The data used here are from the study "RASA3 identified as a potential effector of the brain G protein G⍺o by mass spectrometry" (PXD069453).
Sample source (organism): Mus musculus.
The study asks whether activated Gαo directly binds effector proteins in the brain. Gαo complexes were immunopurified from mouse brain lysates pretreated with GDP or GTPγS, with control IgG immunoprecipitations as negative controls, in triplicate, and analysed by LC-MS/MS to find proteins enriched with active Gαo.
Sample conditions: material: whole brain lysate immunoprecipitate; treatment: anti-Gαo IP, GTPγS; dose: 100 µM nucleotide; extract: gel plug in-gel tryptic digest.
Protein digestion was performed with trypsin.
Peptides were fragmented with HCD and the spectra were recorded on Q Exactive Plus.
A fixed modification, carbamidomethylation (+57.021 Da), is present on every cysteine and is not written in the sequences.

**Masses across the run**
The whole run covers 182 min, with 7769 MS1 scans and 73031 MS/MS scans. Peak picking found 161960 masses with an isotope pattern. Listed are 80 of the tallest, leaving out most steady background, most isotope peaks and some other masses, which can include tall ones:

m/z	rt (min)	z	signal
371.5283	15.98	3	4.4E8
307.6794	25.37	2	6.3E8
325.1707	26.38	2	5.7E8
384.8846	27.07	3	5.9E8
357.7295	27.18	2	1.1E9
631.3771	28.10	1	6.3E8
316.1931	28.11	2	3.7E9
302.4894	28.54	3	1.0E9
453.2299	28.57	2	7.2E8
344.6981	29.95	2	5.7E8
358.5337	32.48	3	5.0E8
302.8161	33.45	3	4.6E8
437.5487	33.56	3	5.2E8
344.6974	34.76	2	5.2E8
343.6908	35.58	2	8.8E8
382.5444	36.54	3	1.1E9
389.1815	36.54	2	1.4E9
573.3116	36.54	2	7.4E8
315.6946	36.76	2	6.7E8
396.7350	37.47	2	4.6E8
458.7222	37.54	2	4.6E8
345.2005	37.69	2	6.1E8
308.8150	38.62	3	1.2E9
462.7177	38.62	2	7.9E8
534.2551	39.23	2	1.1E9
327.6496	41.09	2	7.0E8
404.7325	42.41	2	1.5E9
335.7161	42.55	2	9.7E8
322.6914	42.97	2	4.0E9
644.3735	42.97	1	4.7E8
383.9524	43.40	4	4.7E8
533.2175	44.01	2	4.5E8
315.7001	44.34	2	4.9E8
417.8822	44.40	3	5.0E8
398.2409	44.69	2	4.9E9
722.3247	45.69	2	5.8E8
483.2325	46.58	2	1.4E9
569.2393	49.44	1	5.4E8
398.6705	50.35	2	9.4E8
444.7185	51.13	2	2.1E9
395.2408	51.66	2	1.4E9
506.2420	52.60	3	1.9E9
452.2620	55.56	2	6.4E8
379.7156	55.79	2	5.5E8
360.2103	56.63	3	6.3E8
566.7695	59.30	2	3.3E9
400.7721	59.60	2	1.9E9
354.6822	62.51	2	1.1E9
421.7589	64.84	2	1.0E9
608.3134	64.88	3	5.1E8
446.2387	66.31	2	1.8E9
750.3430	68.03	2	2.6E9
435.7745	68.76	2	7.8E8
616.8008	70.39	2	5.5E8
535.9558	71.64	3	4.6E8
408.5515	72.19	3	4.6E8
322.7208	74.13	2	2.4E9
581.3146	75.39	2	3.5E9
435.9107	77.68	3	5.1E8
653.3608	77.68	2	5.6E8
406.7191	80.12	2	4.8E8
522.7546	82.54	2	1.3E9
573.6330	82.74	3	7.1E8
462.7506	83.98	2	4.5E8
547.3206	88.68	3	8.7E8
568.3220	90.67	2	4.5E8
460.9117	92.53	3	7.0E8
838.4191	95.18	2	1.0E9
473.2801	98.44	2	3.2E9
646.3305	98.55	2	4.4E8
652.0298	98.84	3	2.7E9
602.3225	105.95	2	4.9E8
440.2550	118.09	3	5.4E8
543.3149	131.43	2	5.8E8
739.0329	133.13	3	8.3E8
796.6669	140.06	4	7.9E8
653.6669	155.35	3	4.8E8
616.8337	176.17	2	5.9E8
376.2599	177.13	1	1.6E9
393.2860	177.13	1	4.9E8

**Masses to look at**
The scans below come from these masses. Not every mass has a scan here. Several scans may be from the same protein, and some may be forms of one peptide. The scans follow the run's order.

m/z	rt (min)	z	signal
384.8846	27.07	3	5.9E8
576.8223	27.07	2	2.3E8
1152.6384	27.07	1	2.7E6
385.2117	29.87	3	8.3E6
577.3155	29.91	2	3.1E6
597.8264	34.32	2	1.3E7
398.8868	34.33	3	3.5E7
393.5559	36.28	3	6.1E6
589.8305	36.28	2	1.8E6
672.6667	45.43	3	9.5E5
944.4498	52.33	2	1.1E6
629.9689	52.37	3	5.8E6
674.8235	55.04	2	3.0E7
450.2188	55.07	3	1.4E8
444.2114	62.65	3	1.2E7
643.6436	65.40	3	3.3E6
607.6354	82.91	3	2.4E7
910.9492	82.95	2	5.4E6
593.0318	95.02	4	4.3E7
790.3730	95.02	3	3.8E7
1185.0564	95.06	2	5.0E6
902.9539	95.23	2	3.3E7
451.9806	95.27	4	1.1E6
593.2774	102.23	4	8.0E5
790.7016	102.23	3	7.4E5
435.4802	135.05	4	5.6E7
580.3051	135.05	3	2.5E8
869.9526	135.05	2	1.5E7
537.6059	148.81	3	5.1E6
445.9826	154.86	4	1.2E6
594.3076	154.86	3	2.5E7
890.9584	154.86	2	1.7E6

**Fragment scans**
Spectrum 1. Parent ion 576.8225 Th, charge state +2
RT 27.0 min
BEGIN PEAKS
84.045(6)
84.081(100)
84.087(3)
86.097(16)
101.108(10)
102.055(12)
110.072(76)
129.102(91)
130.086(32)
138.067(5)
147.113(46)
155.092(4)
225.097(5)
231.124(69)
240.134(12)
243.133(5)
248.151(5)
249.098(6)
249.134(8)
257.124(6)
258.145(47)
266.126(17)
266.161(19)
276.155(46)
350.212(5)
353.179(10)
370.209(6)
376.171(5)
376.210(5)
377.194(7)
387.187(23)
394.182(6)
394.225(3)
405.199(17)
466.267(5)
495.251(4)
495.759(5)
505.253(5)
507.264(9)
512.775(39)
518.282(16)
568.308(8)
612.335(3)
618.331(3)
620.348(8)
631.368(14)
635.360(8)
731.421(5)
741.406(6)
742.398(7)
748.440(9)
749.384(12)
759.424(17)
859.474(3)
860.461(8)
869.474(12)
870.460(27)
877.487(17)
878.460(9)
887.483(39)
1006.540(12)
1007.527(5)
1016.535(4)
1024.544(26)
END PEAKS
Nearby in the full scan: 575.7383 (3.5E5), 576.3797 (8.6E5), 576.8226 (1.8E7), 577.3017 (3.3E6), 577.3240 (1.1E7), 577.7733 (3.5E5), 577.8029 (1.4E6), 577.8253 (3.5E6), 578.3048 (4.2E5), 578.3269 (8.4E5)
Interpreted peaks: 147.113: y1+ +K; 276.155: y2+ +E; 405.199: y3+ +E; 518.282: y4+ +L; 631.368: y5+ +L; 759.424: y6+ +Q; 887.483: y7+ +Q; 1024.544: y8+ +H; 512.775: y8++; 266.161: b2+ +KH; 394.225: b3+ +Q; 635.360: b5+ +QL; 748.440: b6+ +L; 877.487: b7+ +E; 1006.540: b8+ +E; 129.102: y1-H2O+; 130.086: y1-NH3+; 258.145: y2-H2O+; 387.187: y3-H2O+; 741.406: y6-H2O+; 742.398: y6-NH3+; 869.474: y7-H2O+; 870.460: y7-NH3+; 1007.527: y8-NH3+; 248.151: b2-H2O+; 249.134: b2-NH3+; 376.210: b3-H2O+; 377.194: b3-NH3+; 505.253: b4-NH3+; 618.331: b5-NH3+; 731.421: b6-NH3+; 859.474: b7-H2O+; 860.461: b7-NH3+; 495.251: b8-NH3++; 101.108: a1+; 568.308: precursor-NH3++; 243.133: internal-LE; 257.124: internal-QQ; 266.126: internal-HQ; 370.209: internal-QQL; 394.182: internal-HQQ; 507.264: internal-HQQL; 84.045: imm E-H2O; 84.081: imm K-NH3; 86.097: imm L/I; 102.055: imm E; 110.072: imm H
Sequence: KHQQLLEEK
Confidence: confident

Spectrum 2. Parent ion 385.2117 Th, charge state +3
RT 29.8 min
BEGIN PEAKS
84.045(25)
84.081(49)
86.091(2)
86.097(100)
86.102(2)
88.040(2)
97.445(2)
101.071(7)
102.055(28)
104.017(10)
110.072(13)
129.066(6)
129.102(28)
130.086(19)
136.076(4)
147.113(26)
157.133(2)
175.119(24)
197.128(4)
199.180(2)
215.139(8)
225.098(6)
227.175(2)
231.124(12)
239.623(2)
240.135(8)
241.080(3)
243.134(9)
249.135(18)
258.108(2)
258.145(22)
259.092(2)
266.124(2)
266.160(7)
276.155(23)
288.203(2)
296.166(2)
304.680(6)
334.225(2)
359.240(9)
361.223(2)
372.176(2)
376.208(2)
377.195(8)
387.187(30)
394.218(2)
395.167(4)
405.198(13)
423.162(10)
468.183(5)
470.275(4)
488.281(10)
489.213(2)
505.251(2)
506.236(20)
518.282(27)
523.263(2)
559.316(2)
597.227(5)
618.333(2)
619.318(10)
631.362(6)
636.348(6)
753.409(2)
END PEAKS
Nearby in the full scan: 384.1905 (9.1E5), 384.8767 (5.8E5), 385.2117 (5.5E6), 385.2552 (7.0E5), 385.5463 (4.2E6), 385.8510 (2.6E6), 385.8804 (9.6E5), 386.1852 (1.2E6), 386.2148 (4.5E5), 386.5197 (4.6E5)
Compared with scan 1, the neutral mass is about 0.98 Da heavier. Shared peaks include that scan's b2+, b3+, y1+, y2+, y3+, y4+ and y5+. Moved by the same mass: scan 1's b5+ to 636.348.
Interpreted peaks: 147.113: y1+ +K; 276.155: y2+ +E; 405.198: y3+ +E; 518.282: y4+ +L; 631.362: y5+ +L; 266.160: b2+ +KH; 394.218: b3+ +Q; 523.263: b4+ +Q[+0.9840]; 636.348: b5+ +L; 129.102: y1-H2O+; 130.086: y1-NH3+; 258.145: y2-H2O+; 387.187: y3-H2O+; 249.135: b2-NH3+; 376.208: b3-H2O+; 377.195: b3-NH3+; 505.251: b4-H2O+; 506.236: b4-NH3+; 618.333: b5-H2O+; 619.318: b5-NH3+; 199.180: internal-LL-CO; 215.139: internal-Q[+0.9840]L-CO; 227.175: internal-LL; 241.080: internal-EE-H2O; 243.134: internal-Q[+0.9840]L; 258.108: internal-QQ[+0.9840]; 259.092: internal-EE; 266.124: internal-HQ; 372.176: internal-LEE; 395.167: internal-HQQ[+0.9840]; 84.045: imm E-H2O; 84.081: imm K-NH3; 86.097: imm L/I; 101.071: imm Q; 102.055: imm E; 110.072: imm H
Sequence: KHQQ[+0.9840]LLEEK
Confidence: fairly confident

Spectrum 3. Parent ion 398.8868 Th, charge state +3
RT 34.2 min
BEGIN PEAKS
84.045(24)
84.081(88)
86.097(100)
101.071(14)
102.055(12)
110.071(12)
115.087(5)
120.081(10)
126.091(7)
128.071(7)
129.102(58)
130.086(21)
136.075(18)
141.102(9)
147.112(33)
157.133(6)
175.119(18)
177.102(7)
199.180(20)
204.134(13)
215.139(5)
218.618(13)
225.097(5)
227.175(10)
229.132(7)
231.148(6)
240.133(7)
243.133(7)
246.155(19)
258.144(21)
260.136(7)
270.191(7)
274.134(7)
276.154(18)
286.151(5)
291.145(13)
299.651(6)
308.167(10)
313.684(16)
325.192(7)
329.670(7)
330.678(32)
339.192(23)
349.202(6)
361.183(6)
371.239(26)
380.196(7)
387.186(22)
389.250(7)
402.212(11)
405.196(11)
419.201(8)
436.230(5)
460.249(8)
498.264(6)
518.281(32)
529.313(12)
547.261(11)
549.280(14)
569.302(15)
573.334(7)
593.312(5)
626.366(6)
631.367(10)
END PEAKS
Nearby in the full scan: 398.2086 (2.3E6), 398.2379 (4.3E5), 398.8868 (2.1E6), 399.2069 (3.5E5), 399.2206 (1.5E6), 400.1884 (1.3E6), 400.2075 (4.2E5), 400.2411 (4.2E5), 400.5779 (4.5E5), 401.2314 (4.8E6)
Relative to scan 1, this peptide measures about 42.01 Da heavier. Recurring here: scan 1's y1+, y2+, y3+, y4+ and y5+. Shifted by that mass: scan 1's b2+ to 308.167, b3+ to 436.230.
Interpreted peaks: 147.112: y1+ +K; 276.154: y2+ +E; 405.196: y3+ +E; 518.281: y4+ +L; 631.367: y5+ +L; 308.167: b2+ +[+42.0106]-KH; 436.230: b3+ +Q; 218.618: b3++; 339.192: b5++ +QL; 460.249: b7++ +LE; 129.102: y1-H2O+; 130.086: y1-NH3+; 258.144: y2-H2O+; 387.186: y3-H2O+; 291.145: b2-NH3+; 419.201: b3-NH3+; 547.261: b4-NH3+; 274.134: b4-NH3++; 330.678: b5-NH3++; 199.180: internal-LL-CO; 215.139: internal-LE-CO; 227.175: internal-LL; 243.133: internal-LE; 84.045: imm E-H2O; 84.081: imm K-NH3; 86.097: imm L/I; 101.071: imm Q; 102.055: imm E; 110.071: imm H
Sequence: [+42.0106]-KHQQLLEEK
Confidence: fairly confident

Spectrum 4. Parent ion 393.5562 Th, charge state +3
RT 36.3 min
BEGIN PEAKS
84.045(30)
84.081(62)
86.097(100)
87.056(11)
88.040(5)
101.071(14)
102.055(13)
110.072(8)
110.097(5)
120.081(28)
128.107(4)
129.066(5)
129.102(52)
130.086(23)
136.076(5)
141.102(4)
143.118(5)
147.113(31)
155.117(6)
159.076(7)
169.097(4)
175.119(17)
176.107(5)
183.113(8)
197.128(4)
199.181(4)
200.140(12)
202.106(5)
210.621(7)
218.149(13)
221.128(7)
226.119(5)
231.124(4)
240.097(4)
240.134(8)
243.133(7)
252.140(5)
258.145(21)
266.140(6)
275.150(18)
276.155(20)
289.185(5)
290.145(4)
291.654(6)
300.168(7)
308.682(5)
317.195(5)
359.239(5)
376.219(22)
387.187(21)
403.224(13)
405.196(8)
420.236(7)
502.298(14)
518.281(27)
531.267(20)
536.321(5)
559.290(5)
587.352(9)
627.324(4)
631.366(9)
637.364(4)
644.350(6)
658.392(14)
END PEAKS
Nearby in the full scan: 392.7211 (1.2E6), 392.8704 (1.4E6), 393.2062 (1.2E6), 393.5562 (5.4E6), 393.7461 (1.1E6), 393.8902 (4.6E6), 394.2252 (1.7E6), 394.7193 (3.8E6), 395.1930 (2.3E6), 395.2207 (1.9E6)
Compared with scan 1, the neutral mass is about 26.02 Da heavier. Shared peaks include scan 1's y1+, y2+, y3+, y4+ and y5+. Moved by the same mass: that scan's b3+ to 420.236.
Interpreted peaks: 147.113: y1+ +K; 276.155: y2+ +E; 405.196: y3+ +E; 518.281: y4+ +L; 631.366: y5+ +L; 155.117: b1+ +[+26.0157]-K; 420.236: b3+ +HQ; 210.621: b3++; 129.102: y1-H2O+; 130.086: y1-NH3+; 258.145: y2-H2O+; 387.187: y3-H2O+; 275.150: b2-NH3+; 202.106: b3-NH3++; 531.267: b4-NH3+; 266.140: b4-NH3++; 644.350: b5-NH3+; 243.133: internal-LE; 84.045: imm E-H2O; 84.081: imm K-NH3; 86.097: imm L/I; 101.071: imm Q; 102.055: imm E; 110.072: imm H
Sequence: [+26.0157]-KHQQLLEEK
Confidence: fairly confident

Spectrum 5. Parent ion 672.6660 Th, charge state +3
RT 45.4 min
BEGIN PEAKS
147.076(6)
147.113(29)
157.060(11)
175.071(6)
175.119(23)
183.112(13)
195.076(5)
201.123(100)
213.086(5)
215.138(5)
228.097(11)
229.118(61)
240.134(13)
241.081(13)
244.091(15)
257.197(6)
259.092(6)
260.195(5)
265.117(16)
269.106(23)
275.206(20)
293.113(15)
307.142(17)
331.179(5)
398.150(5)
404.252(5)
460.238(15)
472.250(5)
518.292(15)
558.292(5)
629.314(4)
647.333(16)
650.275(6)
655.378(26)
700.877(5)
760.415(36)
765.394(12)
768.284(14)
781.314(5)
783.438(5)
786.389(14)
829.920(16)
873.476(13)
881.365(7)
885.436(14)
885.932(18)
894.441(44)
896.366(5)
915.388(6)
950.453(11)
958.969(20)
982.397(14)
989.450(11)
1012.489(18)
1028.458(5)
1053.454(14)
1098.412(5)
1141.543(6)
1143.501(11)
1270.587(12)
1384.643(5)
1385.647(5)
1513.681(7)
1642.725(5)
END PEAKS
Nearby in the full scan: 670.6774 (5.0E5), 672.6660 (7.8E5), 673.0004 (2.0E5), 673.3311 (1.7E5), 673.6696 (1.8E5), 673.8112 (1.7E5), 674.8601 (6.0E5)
Interpreted peaks: 147.113: y1+ +K; 275.206: y2+ +K; 404.252: y3+ +E; 518.292: y4+ +N; 647.333: y5+ +Q[+0.9840]; 760.415: y6+ +L; 700.877: y11++; 765.394: y12++ +E; 829.920: y13++ +E; 894.441: y14++ +E; 958.969: y15++ +E; 229.118: b2+ +VE; 1143.501: b9+; 257.197: y2-H2O+; 629.314: y5-H2O+; 885.436: y14-H2O++; 885.932: y14-NH3++; 950.453: y15-NH3++; 201.123: a2+; 241.081: internal-EE-H2O; 244.091: internal-Q[+0.9840]N; 259.092: internal-EE
Sequence: VEEEEERNQILQ[+0.9840]NEKK
Confidence: fairly confident

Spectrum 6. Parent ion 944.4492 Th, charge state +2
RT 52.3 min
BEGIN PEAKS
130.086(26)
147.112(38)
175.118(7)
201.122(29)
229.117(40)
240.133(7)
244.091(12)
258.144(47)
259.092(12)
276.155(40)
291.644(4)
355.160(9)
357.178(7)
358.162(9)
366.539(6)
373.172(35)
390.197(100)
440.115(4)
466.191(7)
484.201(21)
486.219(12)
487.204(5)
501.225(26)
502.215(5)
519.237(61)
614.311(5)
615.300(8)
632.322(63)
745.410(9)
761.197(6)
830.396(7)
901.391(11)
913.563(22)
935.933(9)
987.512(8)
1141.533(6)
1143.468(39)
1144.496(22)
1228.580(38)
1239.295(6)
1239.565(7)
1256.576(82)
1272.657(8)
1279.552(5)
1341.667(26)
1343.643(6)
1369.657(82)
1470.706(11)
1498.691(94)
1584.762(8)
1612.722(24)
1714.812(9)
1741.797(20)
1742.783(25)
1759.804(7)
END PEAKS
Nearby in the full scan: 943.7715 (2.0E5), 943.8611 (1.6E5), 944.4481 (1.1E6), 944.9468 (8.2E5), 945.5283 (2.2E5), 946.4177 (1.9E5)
Against scan 5, the neutral mass is about 128.09 Da lighter. Recurring here: that scan's b2+ and y1+. Moved by the same mass, divided by the ion's charge: that scan's y3+ to 276.155 (y2+ here), y4+ to 390.197 (y3+ here), y5+ to 519.237 (y4+ here), y6+ to 632.322 (y5+ here), y14++ to 830.396 (y13++ here).
Interpreted peaks: 147.112: y1+ +K; 276.155: y2+ +E; 390.197: y3+ +N; 519.237: y4+ +Q[+0.9840]; 632.322: y5+ +L; 745.410: y6+ +I; 987.512: y8+ +NQ; 1272.657: y10+ +ER; 830.396: y13++ +EEE; 229.117: b2+ +VE; 358.162: b3+ +E; 487.204: b4+ +E; 901.391: b7+ +EER; 1256.576: b10+ +NQI; 1369.657: b11+ +L; 1498.691: b12+ +Q[+0.9840]; 1612.722: b13+ +N; 1741.797: b14+ +E; 130.086: y1-NH3+; 258.144: y2-H2O+; 373.172: y3-NH3+; 501.225: y4-H2O+; 502.215: y4-NH3+; 614.311: y5-H2O+; 615.300: y5-NH3+; 1239.565: b10-NH3+; 201.122: a2+; 1228.580: a10+; 1341.667: a11+; 1470.706: a12+; 935.933: precursor-NH3++; 244.091: internal-Q[+0.9840]N; 259.092: internal-EE; 357.178: internal-LQ[+0.9840]N; 486.219: internal-LQ[+0.9840]NE
Sequence: VEEEEERNQILQ[+0.9840]NEK
Confidence: fairly confident
Could also be: VEEEEERNQILQN[+0.9840]EK, doubtful
The site of the modification is ambiguous.

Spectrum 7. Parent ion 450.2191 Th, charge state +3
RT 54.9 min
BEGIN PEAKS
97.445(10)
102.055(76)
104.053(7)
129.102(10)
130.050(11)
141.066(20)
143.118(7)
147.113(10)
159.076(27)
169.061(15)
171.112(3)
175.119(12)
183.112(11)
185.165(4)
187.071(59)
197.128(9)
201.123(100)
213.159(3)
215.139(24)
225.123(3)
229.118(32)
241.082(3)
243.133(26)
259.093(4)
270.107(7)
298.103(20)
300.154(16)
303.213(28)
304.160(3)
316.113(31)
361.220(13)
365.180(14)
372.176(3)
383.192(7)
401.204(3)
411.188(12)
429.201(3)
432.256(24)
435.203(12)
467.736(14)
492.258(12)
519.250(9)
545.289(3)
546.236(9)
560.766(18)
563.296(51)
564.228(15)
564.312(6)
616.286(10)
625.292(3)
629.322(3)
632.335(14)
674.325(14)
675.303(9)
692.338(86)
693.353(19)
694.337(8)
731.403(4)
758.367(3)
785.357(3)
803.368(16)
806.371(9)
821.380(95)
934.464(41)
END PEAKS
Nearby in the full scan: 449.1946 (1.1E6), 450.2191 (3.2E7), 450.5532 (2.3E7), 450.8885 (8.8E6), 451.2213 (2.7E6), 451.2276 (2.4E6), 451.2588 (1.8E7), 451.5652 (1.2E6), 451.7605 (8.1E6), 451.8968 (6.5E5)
Interpreted peaks: 147.113: y1+ +K; 303.213: y2+ +R; 432.256: y3+ +E; 563.296: y4+ +M; 692.338: y5+ +E; 821.380: y6+ +E; 934.464: y7+ +L; 467.736: y7++; 560.766: y9++ +GE; 625.292: y10++ +E; 229.118: b2+ +VE; 129.102: y1-H2O+; 545.289: y4-H2O+; 674.325: y5-H2O+; 803.368: y6-H2O+; 616.286: y10-H2O++; 201.123: a2+; 159.076: internal-EG-CO; 169.061: internal-EG-H2O; 187.071: internal-EG; 215.139: internal-EL-CO; 225.123: internal-EL-H2O; 241.082: internal-EE-H2O; 243.133: internal-EL; 259.093: internal-EE; 298.103: internal-EGE-H2O; 300.154: internal-GEL; 316.113: internal-EGE; 372.176: internal-ELE; 546.236: internal-EMER; 102.055: imm E; 104.053: imm M
Sequence: VEGELEEMERK
Confidence: confident

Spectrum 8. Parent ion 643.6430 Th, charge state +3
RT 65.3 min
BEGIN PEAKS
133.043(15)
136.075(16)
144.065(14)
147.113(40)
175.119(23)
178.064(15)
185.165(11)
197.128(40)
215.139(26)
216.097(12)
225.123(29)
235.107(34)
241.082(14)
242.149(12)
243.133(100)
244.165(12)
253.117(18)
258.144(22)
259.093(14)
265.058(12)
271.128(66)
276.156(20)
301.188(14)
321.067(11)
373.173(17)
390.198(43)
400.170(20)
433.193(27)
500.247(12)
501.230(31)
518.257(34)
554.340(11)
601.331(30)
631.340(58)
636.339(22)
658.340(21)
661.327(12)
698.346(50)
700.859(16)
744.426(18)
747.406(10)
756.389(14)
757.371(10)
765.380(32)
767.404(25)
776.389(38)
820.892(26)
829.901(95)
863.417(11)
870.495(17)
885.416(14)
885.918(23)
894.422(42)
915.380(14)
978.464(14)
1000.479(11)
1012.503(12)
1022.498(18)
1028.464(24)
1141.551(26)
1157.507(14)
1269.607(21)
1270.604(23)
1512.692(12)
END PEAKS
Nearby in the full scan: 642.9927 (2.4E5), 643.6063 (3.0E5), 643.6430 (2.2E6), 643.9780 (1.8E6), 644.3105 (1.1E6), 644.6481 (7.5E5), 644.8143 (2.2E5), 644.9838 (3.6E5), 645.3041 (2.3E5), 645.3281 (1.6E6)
Compared with scan 6, this peptide measures about 41.02 Da heavier. Recurring here: scan 6's y1+, y2+ and y3+.
Interpreted peaks: 147.113: y1+ +K; 276.156: y2+ +E; 390.198: y3+ +N; 518.257: y4+ +Q; 631.340: y5+ +L; 744.426: y6+ +I; 636.339: y10++; 700.859: y11++ +E; 765.380: y12++ +E; 829.901: y13++ +E; 894.422: y14++ +E; 271.128: b2+ +[+42.0106]-VE; 400.170: b3+ +E; 258.144: y2-H2O+; 373.173: y3-NH3+; 500.247: y4-H2O+; 501.230: y4-NH3+; 820.892: y13-H2O++; 885.416: y14-H2O++; 253.117: b2-H2O+; 243.133: a2+; 241.082: internal-EE-H2O; 242.149: internal-QI; 259.093: internal-EE; 885.918: y14-H2O++ 13C
Sequence: [+42.0106]-VEEEEERNQILQNEK
Confidence: fairly confident

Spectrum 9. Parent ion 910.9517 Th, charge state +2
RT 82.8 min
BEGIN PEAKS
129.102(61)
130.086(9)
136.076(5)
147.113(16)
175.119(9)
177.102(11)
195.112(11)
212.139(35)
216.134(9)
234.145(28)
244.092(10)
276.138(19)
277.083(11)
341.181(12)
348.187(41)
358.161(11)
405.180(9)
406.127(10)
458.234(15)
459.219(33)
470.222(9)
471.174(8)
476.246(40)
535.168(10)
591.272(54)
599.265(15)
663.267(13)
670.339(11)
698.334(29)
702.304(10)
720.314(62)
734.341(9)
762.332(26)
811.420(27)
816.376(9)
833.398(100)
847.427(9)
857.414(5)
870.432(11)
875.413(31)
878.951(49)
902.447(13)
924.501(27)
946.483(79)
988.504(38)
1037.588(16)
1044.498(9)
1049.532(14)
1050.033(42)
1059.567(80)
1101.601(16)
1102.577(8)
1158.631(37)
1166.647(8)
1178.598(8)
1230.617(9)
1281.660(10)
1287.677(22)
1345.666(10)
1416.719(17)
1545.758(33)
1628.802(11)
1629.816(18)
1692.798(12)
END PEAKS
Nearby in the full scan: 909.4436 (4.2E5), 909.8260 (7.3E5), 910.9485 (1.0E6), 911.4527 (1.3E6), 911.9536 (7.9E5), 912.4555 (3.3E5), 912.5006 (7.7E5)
Interpreted peaks: 147.113: y1+ +K; 234.145: y2+ +S; 348.187: y3+ +N; 476.246: y4+ +Q; 591.272: y5+ +D; 720.314: y6+ +E; 833.398: y7+ +L; 946.483: y8+ +L; 1059.567: y9+ +L; 1158.631: y10+ +V; 1287.677: y11+ +E; 1416.719: y12+ +E; 1545.758: y13+ +E; 1692.798: y14+ +M[+15.9949]; 276.138: b2+ +KM[+15.9949]; 405.180: b3+ +E; 663.267: b5+ +EE; 762.332: b6+ +V; 875.413: b7+ +L; 988.504: b8+ +L; 1230.617: b10+ +LE; 1345.666: b11+ +D; 129.102: y1-H2O+; 130.086: y1-NH3+; 216.134: y2-H2O+; 458.234: y4-H2O+; 459.219: y4-NH3+; 702.304: y6-H2O+; 816.376: y7-NH3+; 1628.802: y14-CH4SO+; 212.139: b2-CH4SO+; 341.181: b3-CH4SO+; 470.222: b4-CH4SO+; 599.265: b5-CH4SO+; 698.334: b6-CH4SO+; 811.420: b7-CH4SO+; 857.414: b7-H2O+; 924.501: b8-CH4SO+; 1037.588: b9-CH4SO+; 1281.660: b11-CH4SO+; 734.341: a6+; 847.427: a7+; 878.951: precursor-CH4SO++; 244.092: internal-DQ; 277.083: internal-M[+15.9949]E; 358.161: internal-EEV; 406.127: internal-M[+15.9949]EE; 535.168: internal-M[+15.9949]EEE; 1629.816: y14-CH4SO+ 13C
Sequence: KM[+15.9949]EEEVLLLEDQNSK
Confidence: confident

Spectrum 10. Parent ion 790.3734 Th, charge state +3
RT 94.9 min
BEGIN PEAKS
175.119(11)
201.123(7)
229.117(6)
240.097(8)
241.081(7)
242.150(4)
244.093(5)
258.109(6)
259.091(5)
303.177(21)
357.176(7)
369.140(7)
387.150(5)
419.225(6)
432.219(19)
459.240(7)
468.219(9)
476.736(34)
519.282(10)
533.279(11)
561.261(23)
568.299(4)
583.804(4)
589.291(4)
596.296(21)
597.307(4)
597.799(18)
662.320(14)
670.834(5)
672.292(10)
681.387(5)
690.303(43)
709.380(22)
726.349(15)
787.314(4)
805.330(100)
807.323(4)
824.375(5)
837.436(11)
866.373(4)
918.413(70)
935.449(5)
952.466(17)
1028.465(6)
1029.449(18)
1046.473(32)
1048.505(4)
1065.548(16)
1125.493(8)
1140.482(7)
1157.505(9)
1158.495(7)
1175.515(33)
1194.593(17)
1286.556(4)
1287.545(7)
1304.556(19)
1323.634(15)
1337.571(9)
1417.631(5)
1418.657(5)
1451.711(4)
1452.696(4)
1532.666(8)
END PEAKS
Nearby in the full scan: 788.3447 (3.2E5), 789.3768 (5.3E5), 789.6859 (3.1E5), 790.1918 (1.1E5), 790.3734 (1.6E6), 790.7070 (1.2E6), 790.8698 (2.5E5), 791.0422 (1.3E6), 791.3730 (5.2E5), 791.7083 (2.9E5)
Interpreted peaks: 175.119: y1+ +R; 303.177: y3+ +GA; 432.219: y4+ +E; 561.261: y5+ +E; 690.303: y6+ +E; 805.330: y7+ +D; 918.413: y8+ +L; 1046.473: y9+ +Q; 1175.515: y10+ +E; 1304.556: y11+ +E; 1417.631: y12+ +L; 1532.666: y13+ +D; 459.240: b4+; 596.296: b5+ +H; 709.380: b6+ +I; 837.436: b7+ +Q; 419.225: b7++; 952.466: b8+ +D; 476.736: b8++; 1065.548: b9+ +L; 533.279: b9++; 1194.593: b10+ +E; 597.799: b10++; 1323.634: b11+ +E; 662.320: b11++; 726.349: b12++ +Q; 672.292: y6-H2O+; 787.314: y7-H2O+; 1028.465: y9-H2O+; 1029.449: y9-NH3+; 1157.505: y10-H2O+; 1158.495: y10-NH3+; 1286.556: y11-H2O+; 468.219: b8-NH3++; 589.291: b10-NH3++; 568.299: a5+; 681.387: a6+; 201.123: internal-DL-CO; 229.117: internal-DL; 240.097: internal-EQ-H2O; 241.081: internal-EE-H2O; 242.150: internal-IQ; 244.093: internal-QD; 258.109: internal-EQ; 259.091: internal-EE; 357.176: internal-IQD; 369.140: internal-EEQ-H2O; 387.150: internal-EEQ
Sequence: KMQAHIQDLEEQLDEEEGAR
Confidence: confident

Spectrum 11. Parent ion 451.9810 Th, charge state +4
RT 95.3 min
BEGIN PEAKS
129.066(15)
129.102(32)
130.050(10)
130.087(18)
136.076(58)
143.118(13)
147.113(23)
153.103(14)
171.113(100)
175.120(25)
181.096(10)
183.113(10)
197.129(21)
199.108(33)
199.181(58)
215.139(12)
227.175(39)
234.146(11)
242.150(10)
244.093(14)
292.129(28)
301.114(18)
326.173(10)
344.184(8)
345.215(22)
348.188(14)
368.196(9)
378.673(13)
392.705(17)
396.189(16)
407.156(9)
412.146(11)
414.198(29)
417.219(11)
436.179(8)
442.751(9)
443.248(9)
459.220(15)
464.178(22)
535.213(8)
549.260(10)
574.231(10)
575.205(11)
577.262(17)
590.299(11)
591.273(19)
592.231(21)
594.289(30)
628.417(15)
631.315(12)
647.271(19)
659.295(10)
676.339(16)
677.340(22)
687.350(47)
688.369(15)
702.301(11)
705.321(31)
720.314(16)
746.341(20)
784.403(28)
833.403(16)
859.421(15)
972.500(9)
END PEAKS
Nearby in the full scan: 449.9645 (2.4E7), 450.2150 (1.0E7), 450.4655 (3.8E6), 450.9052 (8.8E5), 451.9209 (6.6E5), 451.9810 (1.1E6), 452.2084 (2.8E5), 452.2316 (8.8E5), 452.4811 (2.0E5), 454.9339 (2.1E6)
Compared with scan 9, the neutral mass is about 15.99 Da lighter. Recurring here: that scan's y1+, y2+, y3+, y5+, y6+ and y7+. Shifted by that mass: that scan's b5+ to 647.271, b6+ to 746.341, b7+ to 859.421, b8+ to 972.500.
Interpreted peaks: 147.113: y1+ +K; 234.146: y2+ +S; 348.188: y3+ +N; 591.273: y5+ +DQ; 720.314: y6+ +E; 833.403: y7+ +L; 647.271: b5+; 746.341: b6+ +V; 859.421: b7+ +L; 972.500: b8+ +L; 129.102: y1-H2O+; 130.087: y1-NH3+; 459.220: y4-NH3+; 702.301: y6-H2O+
Sequence: KMEEEVLLLEDQNSK
Confidence: confident

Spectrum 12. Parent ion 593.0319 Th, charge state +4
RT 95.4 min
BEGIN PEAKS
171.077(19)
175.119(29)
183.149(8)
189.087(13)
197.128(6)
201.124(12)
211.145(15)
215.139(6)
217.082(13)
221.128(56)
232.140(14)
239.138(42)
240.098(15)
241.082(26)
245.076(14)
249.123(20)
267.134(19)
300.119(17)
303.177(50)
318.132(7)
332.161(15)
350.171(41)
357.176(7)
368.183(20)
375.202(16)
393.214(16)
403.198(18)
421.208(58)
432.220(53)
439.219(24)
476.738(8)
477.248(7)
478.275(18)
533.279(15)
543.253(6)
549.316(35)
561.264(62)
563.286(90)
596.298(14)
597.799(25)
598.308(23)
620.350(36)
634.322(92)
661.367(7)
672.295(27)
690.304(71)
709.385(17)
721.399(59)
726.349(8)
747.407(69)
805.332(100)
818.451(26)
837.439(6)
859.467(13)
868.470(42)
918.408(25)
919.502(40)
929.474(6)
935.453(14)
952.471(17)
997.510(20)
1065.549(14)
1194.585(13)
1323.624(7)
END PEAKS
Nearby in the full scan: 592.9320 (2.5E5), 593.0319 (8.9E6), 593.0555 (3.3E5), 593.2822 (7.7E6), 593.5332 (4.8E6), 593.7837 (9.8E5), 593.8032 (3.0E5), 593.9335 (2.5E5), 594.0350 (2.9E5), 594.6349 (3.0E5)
The same neutral mass as scan 10, in a different charge state. The peaks in common include that scan's b12++, y1+, y3+, y4+, y5+, y6+, y7+ and y8+.
Interpreted peaks: 175.119: y1+ +R; 303.177: y3+ +GA; 432.220: y4+ +E; 561.264: y5+ +E; 690.304: y6+ +E; 805.332: y7+ +D; 918.408: y8+ +L; 596.298: b5+; 709.385: b6+ +I; 837.439: b7+ +Q; 952.471: b8+ +D; 476.738: b8++; 1065.549: b9+ +L; 533.279: b9++; 1194.585: b10+ +E; 597.799: b10++; 1323.624: b11+ +E; 726.349: b12++ +Q; 543.253: y5-H2O+; 672.295: y6-H2O+; 357.176: internal-IQD
Sequence: KMQAHIQDLEEQLDEEEGAR
Confidence: confident

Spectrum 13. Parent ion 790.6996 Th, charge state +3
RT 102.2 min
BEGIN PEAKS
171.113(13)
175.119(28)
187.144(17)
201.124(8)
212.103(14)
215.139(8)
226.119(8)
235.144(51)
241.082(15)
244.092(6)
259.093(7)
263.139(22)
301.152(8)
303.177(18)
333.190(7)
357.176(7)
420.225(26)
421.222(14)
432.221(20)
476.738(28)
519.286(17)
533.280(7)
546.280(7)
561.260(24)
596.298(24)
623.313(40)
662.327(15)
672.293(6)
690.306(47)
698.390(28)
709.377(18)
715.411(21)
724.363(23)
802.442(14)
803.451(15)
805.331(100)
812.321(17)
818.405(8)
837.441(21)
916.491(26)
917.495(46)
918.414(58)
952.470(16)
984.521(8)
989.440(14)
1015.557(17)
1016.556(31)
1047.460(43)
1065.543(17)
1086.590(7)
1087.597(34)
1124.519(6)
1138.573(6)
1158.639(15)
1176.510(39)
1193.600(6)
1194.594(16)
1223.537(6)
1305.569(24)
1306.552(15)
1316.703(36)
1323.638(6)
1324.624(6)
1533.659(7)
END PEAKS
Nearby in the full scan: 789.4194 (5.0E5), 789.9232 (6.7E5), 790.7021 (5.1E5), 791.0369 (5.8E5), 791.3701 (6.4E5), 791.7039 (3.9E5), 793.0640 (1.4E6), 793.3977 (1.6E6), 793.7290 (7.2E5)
Compared with scan 12, this peptide measures about 0.98 Da heavier. The peaks in common include scan 12's b11+, y1+, y3+, y4+, y5+, y6+, y7+ and y8+.
Interpreted peaks: 175.119: y1+ +R; 303.177: y3+ +GA; 432.221: y4+ +E; 561.260: y5+ +E; 690.306: y6+ +E; 805.331: y7+ +D; 918.414: y8+ +L; 1047.460: y9+ +Q[+0.9840]; 1176.510: y10+ +E; 1533.659: y13+ +DLE; 596.298: b5+; 709.377: b6+ +I; 837.441: b7+ +Q; 952.470: b8+ +D; 476.738: b8++; 1065.543: b9+ +L; 533.280: b9++; 1194.594: b10+ +E; 1323.638: b11+ +E; 662.327: b11++; 672.293: y6-H2O+; 241.082: internal-EE-H2O; 244.092: internal-QD; 259.093: internal-EE; 357.176: internal-IQD
Sequence: KMQAHIQDLEEQ[+0.9840]LDEEEGAR
Confidence: confident

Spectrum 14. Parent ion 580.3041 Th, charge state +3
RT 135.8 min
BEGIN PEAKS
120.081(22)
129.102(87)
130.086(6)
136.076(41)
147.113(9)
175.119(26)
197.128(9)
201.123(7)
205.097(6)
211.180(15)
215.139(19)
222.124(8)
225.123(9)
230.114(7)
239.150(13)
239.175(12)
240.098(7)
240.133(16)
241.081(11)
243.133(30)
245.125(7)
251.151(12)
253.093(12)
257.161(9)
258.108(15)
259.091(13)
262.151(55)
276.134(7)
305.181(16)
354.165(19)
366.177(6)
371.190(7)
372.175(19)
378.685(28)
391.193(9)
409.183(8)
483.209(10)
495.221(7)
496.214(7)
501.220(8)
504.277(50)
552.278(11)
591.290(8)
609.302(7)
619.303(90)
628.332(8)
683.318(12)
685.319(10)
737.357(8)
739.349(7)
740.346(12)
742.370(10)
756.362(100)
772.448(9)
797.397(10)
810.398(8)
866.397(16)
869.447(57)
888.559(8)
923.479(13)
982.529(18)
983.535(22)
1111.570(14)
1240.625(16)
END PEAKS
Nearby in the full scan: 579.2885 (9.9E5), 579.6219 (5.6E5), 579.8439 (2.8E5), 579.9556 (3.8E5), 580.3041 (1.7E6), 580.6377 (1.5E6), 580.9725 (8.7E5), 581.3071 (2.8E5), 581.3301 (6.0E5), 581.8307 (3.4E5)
Interpreted peaks: 175.119: y1+ +R; 262.151: y2+ +S; 391.193: y3+ +E; 504.277: y4+ +L; 619.303: y5+ +D; 756.362: y6+ +H; 378.685: y6++; 869.447: y7+ +L; 982.529: y8+ +I; 1111.570: y9+ +E; 1240.625: y10+ +E; 257.161: b2+ +KQ; 628.332: b5+ +ELE; 983.535: b8+ +EIL; 245.125: y2-NH3+; 797.397: y13-NH3++; 239.150: b2-H2O+; 240.133: b2-NH3+; 120.081: b2-H2O++; 740.346: b6-NH3+; 215.139: internal-EL-CO; 225.123: internal-EL-H2O; 230.114: internal-QE-CO; 240.098: internal-QE-H2O; 241.081: internal-EE-H2O; 243.133: internal-EL; 251.151: internal-LH; 253.093: internal-HD; 258.108: internal-QE; 259.091: internal-EE; 354.165: internal-ELE-H2O; 366.177: internal-LHD; 371.190: internal-QEL; 372.175: internal-ELE; 495.221: internal-HDLE; 501.220: internal-ELEE
Sequence: KQELEEILHDLESR
Confidence: confident

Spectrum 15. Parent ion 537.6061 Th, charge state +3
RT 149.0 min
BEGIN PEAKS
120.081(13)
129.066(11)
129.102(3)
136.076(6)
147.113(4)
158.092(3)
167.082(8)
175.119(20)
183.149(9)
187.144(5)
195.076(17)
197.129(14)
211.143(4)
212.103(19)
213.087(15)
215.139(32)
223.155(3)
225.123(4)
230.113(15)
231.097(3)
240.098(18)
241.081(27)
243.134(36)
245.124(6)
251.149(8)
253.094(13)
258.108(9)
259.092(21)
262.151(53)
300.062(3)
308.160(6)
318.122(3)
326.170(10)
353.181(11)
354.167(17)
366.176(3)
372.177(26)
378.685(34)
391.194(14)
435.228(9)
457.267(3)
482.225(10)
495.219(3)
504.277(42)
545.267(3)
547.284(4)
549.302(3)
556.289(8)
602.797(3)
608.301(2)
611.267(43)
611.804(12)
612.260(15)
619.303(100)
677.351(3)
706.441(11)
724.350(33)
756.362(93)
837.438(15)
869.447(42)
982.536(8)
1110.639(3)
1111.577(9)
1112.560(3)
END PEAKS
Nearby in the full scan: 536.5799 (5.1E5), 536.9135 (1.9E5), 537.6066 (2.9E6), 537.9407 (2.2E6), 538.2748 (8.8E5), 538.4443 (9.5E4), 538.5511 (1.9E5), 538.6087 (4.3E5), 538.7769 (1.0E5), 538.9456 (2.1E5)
Compared with scan 14, this peptide measures about 128.09 Da lighter. Shared peaks include that scan's y3+, y4+, y5+, y6+, y6++, y7+, y8+ and y9+.
Interpreted peaks: 175.119: y1+ +R; 262.151: y2+ +S; 391.194: y3+ +E; 504.277: y4+ +L; 619.303: y5+ +D; 756.362: y6+ +H; 378.685: y6++; 869.447: y7+ +L; 435.228: y7++; 982.536: y8+ +I; 1111.577: y9+ +E; 556.289: y9++; 677.351: y11++ +LE; 258.108: b2+ +QE; 158.092: y1-NH3+; 245.124: y2-NH3+; 547.284: y9-H2O++; 611.804: y10-H2O++; 240.098: b2-H2O+; 241.081: b2-NH3+; 353.181: b3-H2O+; 354.167: b3-NH3+; 482.225: b4-H2O+; 611.267: b5-H2O+; 724.350: b6-H2O+; 837.438: b7-H2O+; 545.267: b9-H2O++; 230.113: a2+; 215.139: internal-EL-CO; 223.155: internal-LH-CO; 225.123: internal-EL-H2O; 231.097: internal-EE-CO; 243.134: internal-EL; 251.149: internal-LH; 253.094: internal-HD; 259.092: internal-EE; 366.176: internal-LHD; 372.177: internal-ELE; 495.219: internal-HDLE
Sequence: QELEEILHDLESR
Confidence: confident

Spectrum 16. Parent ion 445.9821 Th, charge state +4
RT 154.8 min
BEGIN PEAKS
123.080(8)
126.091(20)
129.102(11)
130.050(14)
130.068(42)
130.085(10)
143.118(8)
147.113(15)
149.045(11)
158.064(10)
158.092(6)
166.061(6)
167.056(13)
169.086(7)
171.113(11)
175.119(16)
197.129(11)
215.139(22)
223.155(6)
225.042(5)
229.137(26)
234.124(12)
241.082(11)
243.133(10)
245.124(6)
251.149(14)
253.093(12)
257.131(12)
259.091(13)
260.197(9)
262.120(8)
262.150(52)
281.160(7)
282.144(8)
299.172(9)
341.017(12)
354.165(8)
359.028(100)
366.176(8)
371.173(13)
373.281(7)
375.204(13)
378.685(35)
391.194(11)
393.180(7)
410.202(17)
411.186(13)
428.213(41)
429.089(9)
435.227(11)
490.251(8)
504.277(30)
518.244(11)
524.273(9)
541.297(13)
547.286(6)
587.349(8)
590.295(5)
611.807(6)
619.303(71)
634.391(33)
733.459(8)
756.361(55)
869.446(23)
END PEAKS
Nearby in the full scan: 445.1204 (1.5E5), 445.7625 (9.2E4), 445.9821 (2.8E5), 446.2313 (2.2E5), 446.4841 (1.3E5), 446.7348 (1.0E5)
Compared with scan 14, the neutral mass is about 42.01 Da heavier. Shared peaks include that scan's y1+, y2+, y3+, y4+, y5+, y6+, y6++ and y7+. Moved by the same mass: scan 14's b2+ to 299.172.
Interpreted peaks: 175.119: y1+ +R; 262.150: y2+ +S; 391.194: y3+ +E; 504.277: y4+ +L; 619.303: y5+ +D; 756.361: y6+ +H; 378.685: y6++; 869.446: y7+ +L; 435.227: y7++; 171.113: b1+ +[+42.0106]-K; 299.172: b2+ +Q; 428.213: b3+ +E; 541.297: b4+ +L; 158.092: y1-NH3+; 245.124: y2-NH3+; 547.286: y9-H2O++; 611.807: y10-H2O++; 281.160: b2-H2O+; 282.144: b2-NH3+; 410.202: b3-H2O+; 411.186: b3-NH3+; 524.273: b4-NH3+; 143.118: a1+; 215.139: internal-EL-CO; 223.155: internal-LH-CO; 241.082: internal-EE-H2O; 243.133: internal-EL; 251.149: internal-LH; 253.093: internal-HD; 259.091: internal-EE; 366.176: internal-LHD
Sequence: [+42.0106]-KQELEEILHDLESR
Confidence: fairly confident

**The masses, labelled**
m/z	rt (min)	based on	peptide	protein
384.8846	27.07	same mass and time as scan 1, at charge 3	KHQQLLEEK	Myh10
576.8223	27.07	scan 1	KHQQLLEEK	Myh10
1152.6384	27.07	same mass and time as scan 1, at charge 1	KHQQLLEEK	Myh10
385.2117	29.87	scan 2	KHQQ[+0.9840]LLEEK	Myh10
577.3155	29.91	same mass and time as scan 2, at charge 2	KHQQ[+0.9840]LLEEK	Myh10
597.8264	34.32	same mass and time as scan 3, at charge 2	[+42.0106]-KHQQLLEEK	Myh10
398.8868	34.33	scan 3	[+42.0106]-KHQQLLEEK	Myh10
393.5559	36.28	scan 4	[+26.0157]-KHQQLLEEK	Myh10
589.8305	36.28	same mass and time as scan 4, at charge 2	[+26.0157]-KHQQLLEEK	Myh10
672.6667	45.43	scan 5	VEEEEERNQILQ[+0.9840]NEKK	Myh10
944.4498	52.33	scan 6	VEEEEERNQILQ[+0.9840]NEK (site uncertain)	Myh10
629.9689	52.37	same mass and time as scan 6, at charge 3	VEEEEERNQILQ[+0.9840]NEK (site uncertain)	Myh10
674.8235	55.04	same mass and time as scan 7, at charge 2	VEGELEEMERK	Myh10
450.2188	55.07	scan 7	VEGELEEMERK	Myh10
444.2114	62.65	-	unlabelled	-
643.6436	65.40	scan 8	[+42.0106]-VEEEEERNQILQNEK	Myh10
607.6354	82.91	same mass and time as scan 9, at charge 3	KM[+15.9949]EEEVLLLEDQNSK	Myh10
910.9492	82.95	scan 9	KM[+15.9949]EEEVLLLEDQNSK	Myh10
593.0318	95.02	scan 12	KMQAHIQDLEEQLDEEEGAR	Myh10
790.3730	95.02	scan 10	KMQAHIQDLEEQLDEEEGAR	Myh10
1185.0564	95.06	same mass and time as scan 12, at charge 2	KMQAHIQDLEEQLDEEEGAR	Myh10
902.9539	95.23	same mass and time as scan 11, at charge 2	KMEEEVLLLEDQNSK	Myh10
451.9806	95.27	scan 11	KMEEEVLLLEDQNSK	Myh10
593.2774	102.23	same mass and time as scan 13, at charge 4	KMQAHIQDLEEQ[+0.9840]LDEEEGAR	Myh10
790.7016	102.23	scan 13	KMQAHIQDLEEQ[+0.9840]LDEEEGAR	Myh10
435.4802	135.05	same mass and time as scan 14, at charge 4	KQELEEILHDLESR	Myh10
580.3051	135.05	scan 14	KQELEEILHDLESR	Myh10
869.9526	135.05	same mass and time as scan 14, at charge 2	KQELEEILHDLESR	Myh10
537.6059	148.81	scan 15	QELEEILHDLESR	Myh10
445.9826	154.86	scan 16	[+42.0106]-KQELEEILHDLESR	Myh10
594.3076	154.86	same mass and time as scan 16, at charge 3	[+42.0106]-KQELEEILHDLESR	Myh10
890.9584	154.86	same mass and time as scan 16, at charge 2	[+42.0106]-KQELEEILHDLESR	Myh10

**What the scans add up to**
- Scans 1, 2, 3, 4, 5, 6, 7, 8, 9, 10, 11, 12, 13, 14, 15 and 16: 8 peptides of Myosin-10 (Myh10, Q61879). These scans cover residues 871-889, 917-966 and 982-996 of its 1976 residues.